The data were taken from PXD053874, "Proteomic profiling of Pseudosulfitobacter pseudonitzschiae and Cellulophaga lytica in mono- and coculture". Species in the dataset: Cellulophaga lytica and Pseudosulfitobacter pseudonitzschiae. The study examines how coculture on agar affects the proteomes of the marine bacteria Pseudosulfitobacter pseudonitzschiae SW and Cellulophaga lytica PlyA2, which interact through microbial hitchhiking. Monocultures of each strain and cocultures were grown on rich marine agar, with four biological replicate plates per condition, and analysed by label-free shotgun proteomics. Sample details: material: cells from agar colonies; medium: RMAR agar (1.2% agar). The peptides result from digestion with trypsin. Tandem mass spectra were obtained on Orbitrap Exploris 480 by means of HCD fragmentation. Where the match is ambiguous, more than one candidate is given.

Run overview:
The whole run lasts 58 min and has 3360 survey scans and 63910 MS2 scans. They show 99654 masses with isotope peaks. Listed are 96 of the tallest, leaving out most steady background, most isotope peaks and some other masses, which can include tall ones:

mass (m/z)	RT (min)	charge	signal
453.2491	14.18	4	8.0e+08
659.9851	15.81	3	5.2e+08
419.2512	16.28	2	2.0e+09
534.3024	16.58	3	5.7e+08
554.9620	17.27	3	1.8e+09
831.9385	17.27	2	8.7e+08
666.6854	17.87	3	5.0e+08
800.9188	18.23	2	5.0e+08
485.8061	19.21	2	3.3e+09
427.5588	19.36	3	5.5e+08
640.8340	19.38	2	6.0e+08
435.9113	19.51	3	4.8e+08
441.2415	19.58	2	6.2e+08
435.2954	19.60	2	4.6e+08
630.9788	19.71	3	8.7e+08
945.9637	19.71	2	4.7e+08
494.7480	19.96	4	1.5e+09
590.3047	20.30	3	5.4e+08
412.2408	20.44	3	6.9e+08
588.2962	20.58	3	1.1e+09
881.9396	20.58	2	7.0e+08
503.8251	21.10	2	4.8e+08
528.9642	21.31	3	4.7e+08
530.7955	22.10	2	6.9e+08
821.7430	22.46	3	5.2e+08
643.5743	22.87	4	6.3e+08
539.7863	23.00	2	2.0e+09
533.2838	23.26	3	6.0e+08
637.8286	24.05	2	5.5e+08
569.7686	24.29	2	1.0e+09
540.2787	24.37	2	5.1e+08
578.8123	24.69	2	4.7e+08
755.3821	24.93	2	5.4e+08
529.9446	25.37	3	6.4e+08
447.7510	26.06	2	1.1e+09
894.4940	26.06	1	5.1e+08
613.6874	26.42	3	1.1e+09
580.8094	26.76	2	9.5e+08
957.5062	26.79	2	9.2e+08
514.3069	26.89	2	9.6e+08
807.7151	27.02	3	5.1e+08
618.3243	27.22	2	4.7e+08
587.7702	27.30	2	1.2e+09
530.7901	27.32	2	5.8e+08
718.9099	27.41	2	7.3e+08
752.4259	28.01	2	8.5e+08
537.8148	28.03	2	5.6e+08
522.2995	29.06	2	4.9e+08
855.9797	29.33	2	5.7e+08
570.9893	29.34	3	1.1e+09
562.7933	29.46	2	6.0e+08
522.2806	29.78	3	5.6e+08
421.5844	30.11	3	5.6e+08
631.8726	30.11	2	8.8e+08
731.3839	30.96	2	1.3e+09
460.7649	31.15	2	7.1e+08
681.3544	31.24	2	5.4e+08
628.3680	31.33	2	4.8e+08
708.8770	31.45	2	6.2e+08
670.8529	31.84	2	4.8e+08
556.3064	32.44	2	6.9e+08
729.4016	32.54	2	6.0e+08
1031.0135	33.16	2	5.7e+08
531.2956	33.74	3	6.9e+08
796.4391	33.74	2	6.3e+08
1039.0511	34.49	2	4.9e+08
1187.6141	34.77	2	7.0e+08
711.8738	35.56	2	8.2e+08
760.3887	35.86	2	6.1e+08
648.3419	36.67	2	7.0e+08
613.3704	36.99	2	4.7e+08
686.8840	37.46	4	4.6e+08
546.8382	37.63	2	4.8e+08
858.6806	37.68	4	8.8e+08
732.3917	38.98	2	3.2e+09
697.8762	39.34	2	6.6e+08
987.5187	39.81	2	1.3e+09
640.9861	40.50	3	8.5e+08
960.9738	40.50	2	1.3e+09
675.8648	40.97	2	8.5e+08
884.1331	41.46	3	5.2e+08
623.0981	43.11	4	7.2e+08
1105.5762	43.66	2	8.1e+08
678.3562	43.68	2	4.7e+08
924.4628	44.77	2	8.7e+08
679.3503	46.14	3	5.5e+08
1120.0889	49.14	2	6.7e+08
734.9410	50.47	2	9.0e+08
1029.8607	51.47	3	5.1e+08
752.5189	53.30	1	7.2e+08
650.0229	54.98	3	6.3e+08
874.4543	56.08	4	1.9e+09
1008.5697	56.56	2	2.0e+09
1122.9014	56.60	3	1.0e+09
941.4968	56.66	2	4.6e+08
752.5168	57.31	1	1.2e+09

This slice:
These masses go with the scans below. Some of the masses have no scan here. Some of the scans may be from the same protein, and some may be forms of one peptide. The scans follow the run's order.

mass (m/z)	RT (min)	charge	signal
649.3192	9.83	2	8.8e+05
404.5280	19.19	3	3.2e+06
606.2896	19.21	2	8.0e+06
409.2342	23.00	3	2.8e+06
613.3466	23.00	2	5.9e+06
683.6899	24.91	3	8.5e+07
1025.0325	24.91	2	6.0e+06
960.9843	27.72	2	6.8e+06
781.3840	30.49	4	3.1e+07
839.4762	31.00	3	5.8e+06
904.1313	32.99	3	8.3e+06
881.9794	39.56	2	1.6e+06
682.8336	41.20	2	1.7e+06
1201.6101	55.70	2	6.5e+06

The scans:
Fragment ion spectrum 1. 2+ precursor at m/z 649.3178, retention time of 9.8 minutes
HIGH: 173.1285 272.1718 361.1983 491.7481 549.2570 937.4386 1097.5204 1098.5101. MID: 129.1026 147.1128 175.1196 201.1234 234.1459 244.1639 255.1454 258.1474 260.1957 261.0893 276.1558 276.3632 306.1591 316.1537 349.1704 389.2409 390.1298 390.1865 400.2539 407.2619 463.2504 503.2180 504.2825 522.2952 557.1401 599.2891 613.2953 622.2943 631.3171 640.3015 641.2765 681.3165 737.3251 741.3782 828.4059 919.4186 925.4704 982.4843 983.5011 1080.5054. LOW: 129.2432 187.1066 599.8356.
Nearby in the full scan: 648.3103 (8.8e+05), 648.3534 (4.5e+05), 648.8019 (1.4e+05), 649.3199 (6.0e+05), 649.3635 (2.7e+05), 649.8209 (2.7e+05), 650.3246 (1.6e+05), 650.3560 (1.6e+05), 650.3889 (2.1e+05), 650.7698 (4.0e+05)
ID: no reliable match

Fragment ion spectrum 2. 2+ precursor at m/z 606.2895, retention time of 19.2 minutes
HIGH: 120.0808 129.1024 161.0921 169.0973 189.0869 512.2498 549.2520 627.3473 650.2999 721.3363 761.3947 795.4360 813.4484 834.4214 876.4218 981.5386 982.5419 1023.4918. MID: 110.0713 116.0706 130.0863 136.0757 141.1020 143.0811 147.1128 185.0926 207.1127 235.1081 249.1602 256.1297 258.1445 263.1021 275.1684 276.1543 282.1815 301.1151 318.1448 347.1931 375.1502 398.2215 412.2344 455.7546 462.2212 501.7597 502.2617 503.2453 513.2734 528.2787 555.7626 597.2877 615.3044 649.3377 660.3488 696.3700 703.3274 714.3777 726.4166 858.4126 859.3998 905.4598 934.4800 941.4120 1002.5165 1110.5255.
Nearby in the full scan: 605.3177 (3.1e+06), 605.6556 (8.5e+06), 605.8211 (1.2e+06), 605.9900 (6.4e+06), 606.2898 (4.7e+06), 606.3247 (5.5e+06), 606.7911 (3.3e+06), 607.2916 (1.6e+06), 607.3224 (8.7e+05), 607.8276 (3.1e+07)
ID: TSFDTFTHQK (very strong)
From: Aldehyde dehydrogenase (Celly_1595, F0RA75)
Peak labels: 110.07 immonium H | 120.08 immonium F | 129.10 y1-H2O | 130.09 y1-NH3 | 147.11 y1 | 161.09 a2 | 189.09 b2 | 258.14 y2-NH3 | 275.17 y2 | 318.14 b3-H2O | 412.23 y3 | 503.25 y8-H2O^2+ | 512.25 y8^2+ | 513.27 y4 | 555.76 y9^2+ | 597.29 precursor-H2O^2+ | 660.35 y5 | 761.39 y6 | 858.41 y7-H2O | 859.40 y7-NH3 | 876.42 y7 | 1023.49 y8 | 1110.53 y9
Probably mixed in: NGEKVVVSPAIATSDAEK [z=3] - 276.15 y2 | 301.12 b3 | 347.19 y3 | 462.22 y4 | 528.28 b5 | 549.25 y5 | 627.35 b6 | 650.30 y6 | 721.34 y7 | 726.42 b7 | 813.45 b8 | 834.42 y8 | 905.46 y9 | 981.54 b10 | 1002.52 y10

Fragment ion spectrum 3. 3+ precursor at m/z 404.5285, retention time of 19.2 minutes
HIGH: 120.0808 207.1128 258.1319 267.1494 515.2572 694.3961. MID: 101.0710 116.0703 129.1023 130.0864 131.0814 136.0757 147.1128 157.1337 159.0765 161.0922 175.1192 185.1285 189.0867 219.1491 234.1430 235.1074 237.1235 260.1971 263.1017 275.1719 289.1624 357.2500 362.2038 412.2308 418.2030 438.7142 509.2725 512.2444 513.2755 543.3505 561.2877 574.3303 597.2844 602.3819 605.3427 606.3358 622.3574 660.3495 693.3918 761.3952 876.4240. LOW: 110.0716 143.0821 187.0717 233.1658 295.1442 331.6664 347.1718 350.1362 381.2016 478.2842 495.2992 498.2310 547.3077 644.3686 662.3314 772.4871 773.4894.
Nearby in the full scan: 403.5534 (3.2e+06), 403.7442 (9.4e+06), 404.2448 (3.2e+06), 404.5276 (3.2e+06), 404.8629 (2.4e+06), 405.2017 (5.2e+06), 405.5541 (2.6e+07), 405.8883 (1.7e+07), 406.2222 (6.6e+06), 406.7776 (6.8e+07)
The same neutral mass as scan 2, at another charge and at about the same time. The peaks in common include that scan's y1, y2, y3, y4, y5, y6, y7 and y8^2+.
ID: TSFDTFTHQK (very strong)
From: Aldehyde dehydrogenase (Celly_1595, F0RA75)
Peak labels: 101.07 immonium Q | 110.07 immonium H | 120.08 immonium F | 129.10 y1-H2O | 130.09 y1-NH3 | 147.11 y1 | 161.09 a2 | 189.09 b2 | 275.17 y2 | 350.14 int. SFD | 381.20 y6^2+ | 412.23 y3 | 438.71 y7^2+ | 512.24 y8^2+ | 513.28 y4 | 660.35 y5 | 761.40 y6 | 876.42 y7

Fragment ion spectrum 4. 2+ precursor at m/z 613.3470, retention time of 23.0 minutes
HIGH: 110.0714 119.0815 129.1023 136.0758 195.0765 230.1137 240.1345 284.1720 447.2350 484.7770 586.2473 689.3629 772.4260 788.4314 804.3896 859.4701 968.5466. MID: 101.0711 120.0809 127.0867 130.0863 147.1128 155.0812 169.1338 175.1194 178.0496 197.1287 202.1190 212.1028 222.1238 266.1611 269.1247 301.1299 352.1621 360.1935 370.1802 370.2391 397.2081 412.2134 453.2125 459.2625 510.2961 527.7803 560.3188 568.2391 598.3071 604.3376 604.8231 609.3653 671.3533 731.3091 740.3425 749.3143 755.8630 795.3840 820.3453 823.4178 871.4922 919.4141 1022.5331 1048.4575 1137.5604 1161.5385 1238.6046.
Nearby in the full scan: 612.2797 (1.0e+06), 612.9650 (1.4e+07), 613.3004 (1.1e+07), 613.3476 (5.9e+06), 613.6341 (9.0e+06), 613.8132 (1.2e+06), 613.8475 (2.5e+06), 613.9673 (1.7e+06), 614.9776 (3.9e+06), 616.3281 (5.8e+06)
ID: EKPVYVLSYK (very strong)
From: Uncharacterized protein (Celly_0931, F0RDL4)
Peak labels: 129.10 y1-H2O | 130.09 y1-NH3 | 136.08 immonium Y | 147.11 y1 | 240.13 b2-H2O | 360.19 int. PVY | 397.21 y3 | 459.26 int. PVYV | 484.78 y8^2+ | 510.30 y4 | 604.34 precursor-H2O^2+ | 609.37 y5 | 772.43 y6 | 871.49 y7 | 968.55 y8
Probably mixed in: TQPGGGTTDYAVEIYHK [z=3] - 230.11 b2 | 284.17 y2 | 447.24 y3 | 560.32 y4 | 689.36 y5 | 788.43 y6 | 859.47 y7 | 1022.53 y8 | 1137.56 y9 | 1238.60 y10

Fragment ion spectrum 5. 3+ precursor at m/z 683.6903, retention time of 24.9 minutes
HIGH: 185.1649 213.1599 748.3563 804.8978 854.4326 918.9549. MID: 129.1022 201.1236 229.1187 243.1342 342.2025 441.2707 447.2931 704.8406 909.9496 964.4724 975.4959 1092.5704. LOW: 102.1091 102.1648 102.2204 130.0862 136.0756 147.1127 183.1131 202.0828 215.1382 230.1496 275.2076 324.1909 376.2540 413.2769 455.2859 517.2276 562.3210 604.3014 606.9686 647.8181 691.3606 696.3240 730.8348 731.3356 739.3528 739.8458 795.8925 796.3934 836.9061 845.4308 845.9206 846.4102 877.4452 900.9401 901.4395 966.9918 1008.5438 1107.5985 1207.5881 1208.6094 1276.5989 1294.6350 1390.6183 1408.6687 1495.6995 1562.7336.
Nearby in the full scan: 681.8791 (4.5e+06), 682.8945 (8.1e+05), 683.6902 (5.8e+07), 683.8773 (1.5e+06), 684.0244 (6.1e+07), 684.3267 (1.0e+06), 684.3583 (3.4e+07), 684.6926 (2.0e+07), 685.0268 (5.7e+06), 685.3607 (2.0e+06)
ID: VIEVLSNSDKSWEDATKK (very strong)
From: Dodecin (Celly_1897, F0RCM3)
Peak labels: 129.10 y1-H2O | 130.09 y1-NH3 | 147.11 y1 | 183.11 int. LS-H2O | 185.16 a2 | 201.12 int. LS | 202.08 int. SN | 213.16 b2 | 215.14 int. IE-CO | 229.12 int. EV | 230.15 int. TK | 243.13 int. IE | 275.21 y2 | 324.19 b3-H2O | 342.20 b3 | 376.25 y3 | 413.28 a4 | 441.27 b4 | 447.29 y4 | 455.29 int. IEVL | 562.32 y5 | 604.30 y10^2+ | 647.82 y11^2+ | 691.36 y6 | 696.32 y12-NH3^2+ | 704.84 y12^2+ | 739.35 y13-H2O^2+ | 739.85 y13-NH3^2+ | 748.36 y13^2+ | 795.89 y14-H2O^2+ | 796.39 y14-NH3^2+ | 804.90 y14^2+ | 845.43 y15-H2O^2+ | 845.92 y15-NH3^2+ | 854.43 y15^2+ | 877.45 y7 | 909.95 y16-H2O^2+ | 918.95 y16^2+ | 964.47 y8 | 966.99 y17-NH3^2+ | 975.50 y17^2+ | 1092.57 y9 | 1207.59 y10 | 1294.64 y11 | 1408.67 y12 | 1495.70 y13

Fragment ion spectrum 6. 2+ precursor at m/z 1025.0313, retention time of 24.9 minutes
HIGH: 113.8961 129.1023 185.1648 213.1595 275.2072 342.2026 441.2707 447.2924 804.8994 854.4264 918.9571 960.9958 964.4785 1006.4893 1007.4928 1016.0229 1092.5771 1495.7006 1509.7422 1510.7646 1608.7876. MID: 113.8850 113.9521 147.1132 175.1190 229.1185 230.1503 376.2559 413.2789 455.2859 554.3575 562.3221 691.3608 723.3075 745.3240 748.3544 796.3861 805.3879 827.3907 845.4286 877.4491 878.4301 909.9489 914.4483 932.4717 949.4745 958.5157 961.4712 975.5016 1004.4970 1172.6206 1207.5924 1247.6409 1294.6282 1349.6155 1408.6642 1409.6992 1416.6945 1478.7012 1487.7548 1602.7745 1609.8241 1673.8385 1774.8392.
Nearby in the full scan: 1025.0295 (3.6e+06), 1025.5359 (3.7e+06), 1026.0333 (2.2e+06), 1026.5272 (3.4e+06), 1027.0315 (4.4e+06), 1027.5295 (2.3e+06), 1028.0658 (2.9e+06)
Same neutral mass as scan 5, at another charge and at about the same time. Recurring here: scan 5's y11, y12, y13, y13^2+, y14^2+, y15^2+, y16^2+ and y17^2+.
ID: VIEVLSNSDKSWEDATKK (very strong)
From: Dodecin (Celly_1897, F0RCM3)
Peak labels: 129.10 y1-H2O | 147.11 y1 | 185.16 a2 | 213.16 b2 | 229.12 int. EV | 230.15 int. TK | 275.21 y2 | 342.20 b3 | 376.26 y3 | 413.28 a4 | 441.27 b4 | 447.29 y4 | 455.29 int. IEVL | 554.36 b5 | 562.32 y5 | 691.36 y6 | 748.35 y13^2+ | 796.39 y14-NH3^2+ | 804.90 y14^2+ | 845.43 y15-H2O^2+ | 854.43 y15^2+ | 877.45 y7 | 909.95 y16-H2O^2+ | 918.96 y16^2+ | 964.48 y8 | 975.50 y17^2+ | 1016.02 precursor-H2O^2+ | 1092.58 y9 | 1172.62 b11 | 1207.59 y10 | 1294.63 y11 | 1408.66 y12 | 1478.70 y13-NH3 | 1487.75 b13 | 1495.70 y13 | 1602.77 b14 | 1608.79 y14 | 1774.84 b16

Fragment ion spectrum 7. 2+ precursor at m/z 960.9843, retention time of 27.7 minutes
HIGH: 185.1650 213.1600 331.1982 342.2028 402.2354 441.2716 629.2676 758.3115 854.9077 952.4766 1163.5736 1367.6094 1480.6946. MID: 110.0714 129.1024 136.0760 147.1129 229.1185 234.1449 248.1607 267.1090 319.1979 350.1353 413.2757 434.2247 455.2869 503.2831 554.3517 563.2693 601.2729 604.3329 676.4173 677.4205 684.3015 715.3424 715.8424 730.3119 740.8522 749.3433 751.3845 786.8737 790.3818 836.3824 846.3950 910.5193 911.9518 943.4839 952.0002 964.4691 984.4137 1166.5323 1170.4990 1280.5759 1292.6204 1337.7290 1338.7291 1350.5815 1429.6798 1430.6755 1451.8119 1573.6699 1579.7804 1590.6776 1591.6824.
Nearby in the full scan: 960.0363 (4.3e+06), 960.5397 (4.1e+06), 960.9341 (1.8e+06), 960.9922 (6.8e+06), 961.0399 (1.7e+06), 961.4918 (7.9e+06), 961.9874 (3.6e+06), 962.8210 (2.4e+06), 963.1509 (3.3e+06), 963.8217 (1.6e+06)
Against scan 6, this peptide measures about 128.09 Da lighter. The peaks in common include scan 6's b2, b3, b4, b5 and y1. Moved by the same mass: scan 6's y3 to 248.16 (y2 here), y4 to 319.20 (y3 here), y5 to 434.22 (y4 here), y6 to 563.27 (y5 here), y7 to 749.34 (y6 here).
ID: VIEVLSNSDKSWEDATK (very strong)
From: Dodecin (Celly_1897, F0RCM3)
Peak labels: 129.10 y1-H2O | 147.11 y1 | 185.17 a2 | 213.16 b2 | 229.12 int. EV | 248.16 y2 | 319.20 y3 | 342.20 b3 | 413.28 a4 | 434.22 y4 | 441.27 b4 | 455.29 int. IEVL | 554.35 b5 | 563.27 y5 | 684.30 y12^2+ | 740.85 y13^2+ | 749.34 y6 | 790.38 y14^2+ | 836.38 y7 | 846.40 y15-NH3^2+ | 854.91 y15^2+ | 952.48 precursor-NH3^2+ | 964.47 y8 | 1166.53 y10 | 1280.58 y11 | 1350.58 y12-NH3 | 1367.61 y12 | 1480.69 y13

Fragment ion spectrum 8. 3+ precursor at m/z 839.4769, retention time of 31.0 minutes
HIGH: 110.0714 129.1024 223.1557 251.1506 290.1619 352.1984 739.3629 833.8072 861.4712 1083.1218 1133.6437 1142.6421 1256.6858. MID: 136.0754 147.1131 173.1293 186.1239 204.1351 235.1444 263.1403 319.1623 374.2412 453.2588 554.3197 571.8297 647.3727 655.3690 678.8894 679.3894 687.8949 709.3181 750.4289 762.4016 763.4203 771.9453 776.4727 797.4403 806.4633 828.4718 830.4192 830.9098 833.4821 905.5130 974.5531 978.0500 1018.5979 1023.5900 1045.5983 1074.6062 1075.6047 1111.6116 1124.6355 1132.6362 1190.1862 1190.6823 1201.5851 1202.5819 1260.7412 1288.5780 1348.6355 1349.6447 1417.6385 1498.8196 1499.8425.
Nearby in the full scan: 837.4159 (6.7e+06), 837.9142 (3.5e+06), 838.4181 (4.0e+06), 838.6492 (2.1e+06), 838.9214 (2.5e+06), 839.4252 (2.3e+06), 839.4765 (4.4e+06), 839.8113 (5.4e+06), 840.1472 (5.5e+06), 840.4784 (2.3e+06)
ID: HLTPITLELGGKNPAIVDTTANIK (very strong)
From: Aldehyde dehydrogenase (Celly_1595, F0RA75)
Peak labels: 110.07 immonium H | 129.10 y1-H2O | 147.11 y1 | 186.12 int. GK | 223.16 a2 | 251.15 b2 | 352.20 b3 | 374.24 y3 | 453.26 b8^2+ | 554.32 int. PITLE | 571.83 y11^2+ | 647.37 y6 | 678.89 b13-H2O^2+ | 679.39 b13-NH3^2+ | 687.89 b13^2+ | 762.40 y7 | 763.42 b15-NH3^2+ | 771.95 b15^2+ | 776.47 b7 | 797.44 y16-H2O^2+ | 806.46 y16^2+ | 828.47 b16^2+ | 833.48 precursor-H2O^3+ | 833.81 precursor-NH3^3+ | 861.47 y8 | 905.51 b8 | 974.55 y9 | 978.05 y19^2+ | 1018.60 b9 | 1045.60 y10 | 1074.61 y21-NH3^2+ | 1075.60 b10 | 1083.12 y21^2+ | 1124.64 y11-H2O | 1132.64 b11 | 1133.64 y22^2+ | 1142.64 y11 | 1190.19 y23^2+ | 1190.68 y23^2+ isotope | 1256.69 y12 | 1260.74 b12 | 1498.82 y15

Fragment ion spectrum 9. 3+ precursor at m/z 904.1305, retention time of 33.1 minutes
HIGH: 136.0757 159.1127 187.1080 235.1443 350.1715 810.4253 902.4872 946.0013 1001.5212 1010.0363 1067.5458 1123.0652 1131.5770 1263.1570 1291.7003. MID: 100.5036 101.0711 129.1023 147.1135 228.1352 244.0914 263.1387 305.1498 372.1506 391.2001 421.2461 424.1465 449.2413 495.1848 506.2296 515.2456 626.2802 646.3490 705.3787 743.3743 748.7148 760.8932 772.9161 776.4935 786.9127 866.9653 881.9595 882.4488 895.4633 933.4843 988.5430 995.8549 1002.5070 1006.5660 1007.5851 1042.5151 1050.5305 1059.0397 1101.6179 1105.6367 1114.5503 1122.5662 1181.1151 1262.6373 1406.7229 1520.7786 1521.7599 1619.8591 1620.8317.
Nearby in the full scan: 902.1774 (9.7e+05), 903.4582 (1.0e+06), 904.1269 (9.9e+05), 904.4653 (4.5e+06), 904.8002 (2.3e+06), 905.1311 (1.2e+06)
ID: SVYVQDQSAIVNDGEVTEFRVNLK (very strong)
From: Dodecin (Celly_1897, F0RCM3)
Peak labels: 101.07 immonium Q | 129.10 y1-H2O | 136.08 immonium Y | 147.11 y1 | 159.11 a2 | 187.11 b2 | 228.14 int. VQ | 235.14 int. VY-CO | 244.09 int. QD | 263.14 int. VY | 350.17 b3 | 372.15 int. QDQ | 391.20 int. YVQ | 421.25 a4 | 449.24 b4 | 506.23 int. YVQD | 646.35 y11^2+ | 760.89 y13^2+ | 810.43 y14^2+ | 866.97 y15^2+ | 902.49 y16^2+ | 946.00 y17^2+ | 1001.52 y18-NH3^2+ | 1006.57 y8 | 1010.04 y18^2+ | 1059.04 y19-NH3^2+ | 1067.55 y19^2+ | 1105.64 y9 | 1122.57 y20-H2O^2+ | 1123.07 y20-NH3^2+ | 1131.58 y20^2+ | 1181.12 y21^2+ | 1262.64 y22^2+ | 1291.70 y11 | 1406.72 y12 | 1520.78 y13 | 1619.86 y14

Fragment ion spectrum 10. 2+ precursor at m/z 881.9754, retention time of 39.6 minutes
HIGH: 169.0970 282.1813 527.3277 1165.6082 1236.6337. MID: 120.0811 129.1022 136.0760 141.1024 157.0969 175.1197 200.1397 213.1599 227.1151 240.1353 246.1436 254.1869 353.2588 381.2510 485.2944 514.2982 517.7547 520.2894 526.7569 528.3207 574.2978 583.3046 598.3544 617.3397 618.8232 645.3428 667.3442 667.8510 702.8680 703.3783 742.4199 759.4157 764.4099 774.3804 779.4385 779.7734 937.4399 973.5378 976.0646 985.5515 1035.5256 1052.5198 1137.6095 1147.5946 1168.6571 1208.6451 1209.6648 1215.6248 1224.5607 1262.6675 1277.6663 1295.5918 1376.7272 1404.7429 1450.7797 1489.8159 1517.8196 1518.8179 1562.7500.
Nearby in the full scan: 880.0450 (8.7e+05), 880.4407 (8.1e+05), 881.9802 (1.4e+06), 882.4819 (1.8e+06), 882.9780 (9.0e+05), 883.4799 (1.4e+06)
ID: unassigned

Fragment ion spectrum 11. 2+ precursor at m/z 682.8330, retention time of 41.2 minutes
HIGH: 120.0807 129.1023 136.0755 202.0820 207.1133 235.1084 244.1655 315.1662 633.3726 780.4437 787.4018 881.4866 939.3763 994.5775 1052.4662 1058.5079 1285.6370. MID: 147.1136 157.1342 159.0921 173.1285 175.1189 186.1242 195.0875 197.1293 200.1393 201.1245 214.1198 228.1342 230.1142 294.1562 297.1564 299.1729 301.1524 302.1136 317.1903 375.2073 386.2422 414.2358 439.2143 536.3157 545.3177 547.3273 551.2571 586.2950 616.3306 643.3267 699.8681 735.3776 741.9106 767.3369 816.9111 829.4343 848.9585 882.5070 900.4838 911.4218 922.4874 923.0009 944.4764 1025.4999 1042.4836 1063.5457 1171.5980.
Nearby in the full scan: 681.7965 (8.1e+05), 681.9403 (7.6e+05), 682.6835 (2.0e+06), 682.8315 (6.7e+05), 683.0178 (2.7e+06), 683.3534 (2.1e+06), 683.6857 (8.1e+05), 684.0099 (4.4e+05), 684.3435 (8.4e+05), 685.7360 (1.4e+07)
ID: WDYIFFTGSTK (moderate)
From: Aldehyde dehydrogenase (Celly_1595, F0RA75), if the peptide is right
Peak labels: 120.08 immonium F | 129.10 y1-H2O | 136.08 immonium Y | 147.11 y1 | 159.09 immonium W | 302.11 b2 | 787.40 y7 | 900.48 y8 | 1063.55 y9

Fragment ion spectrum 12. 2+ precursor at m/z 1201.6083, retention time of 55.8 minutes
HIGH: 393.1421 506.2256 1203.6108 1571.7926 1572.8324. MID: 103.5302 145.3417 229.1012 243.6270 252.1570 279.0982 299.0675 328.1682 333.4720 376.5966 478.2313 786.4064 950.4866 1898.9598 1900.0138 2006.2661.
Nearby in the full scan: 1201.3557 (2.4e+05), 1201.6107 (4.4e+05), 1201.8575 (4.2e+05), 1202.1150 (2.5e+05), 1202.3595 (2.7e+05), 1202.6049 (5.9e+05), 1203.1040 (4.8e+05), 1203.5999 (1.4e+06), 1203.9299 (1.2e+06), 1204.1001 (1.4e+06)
ID: no reliable match

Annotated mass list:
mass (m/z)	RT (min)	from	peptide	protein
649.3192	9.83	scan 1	no label	-
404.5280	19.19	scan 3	TSFDTFTHQK	Aldehyde dehydrogenase (F0RA75)
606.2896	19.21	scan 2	TSFDTFTHQK	Aldehyde dehydrogenase (F0RA75)
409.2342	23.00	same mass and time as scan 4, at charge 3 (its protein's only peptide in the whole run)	EKPVYVLSYK	Uncharacterized protein (F0RDL4) (rests on one peptide)
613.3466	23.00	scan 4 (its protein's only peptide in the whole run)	EKPVYVLSYK	Uncharacterized protein (F0RDL4) (rests on one peptide)
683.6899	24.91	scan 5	VIEVLSNSDKSWEDATKK	Dodecin (F0RCM3)
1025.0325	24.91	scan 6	VIEVLSNSDKSWEDATKK	Dodecin (F0RCM3)
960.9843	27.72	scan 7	VIEVLSNSDKSWEDATK	Dodecin (F0RCM3)
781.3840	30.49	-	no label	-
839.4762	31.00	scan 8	HLTPITLELGGKNPAIVDTTANIK	Aldehyde dehydrogenase (F0RA75)
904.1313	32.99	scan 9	SVYVQDQSAIVNDGEVTEFRVNLK	Dodecin (F0RCM3)
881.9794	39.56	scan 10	no label	-
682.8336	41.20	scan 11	WDYIFFTGSTK (uncertain)	Aldehyde dehydrogenase (F0RA75), if the peptide is right
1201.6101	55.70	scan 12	no label	-

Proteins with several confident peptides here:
- Scans 2, 3 and 8: 2 peptides of Aldehyde dehydrogenase (Celly_1595, F0RA75). These scans cover residues 200-223 and 414-423 of its 455 residues. Scan 11 may belong here too.
- Scans 5, 6, 7 and 9: 3 peptides of Dodecin (Celly_1897, F0RCM3). These scans cover residues 6-23 and 37-60 of its 66 residues.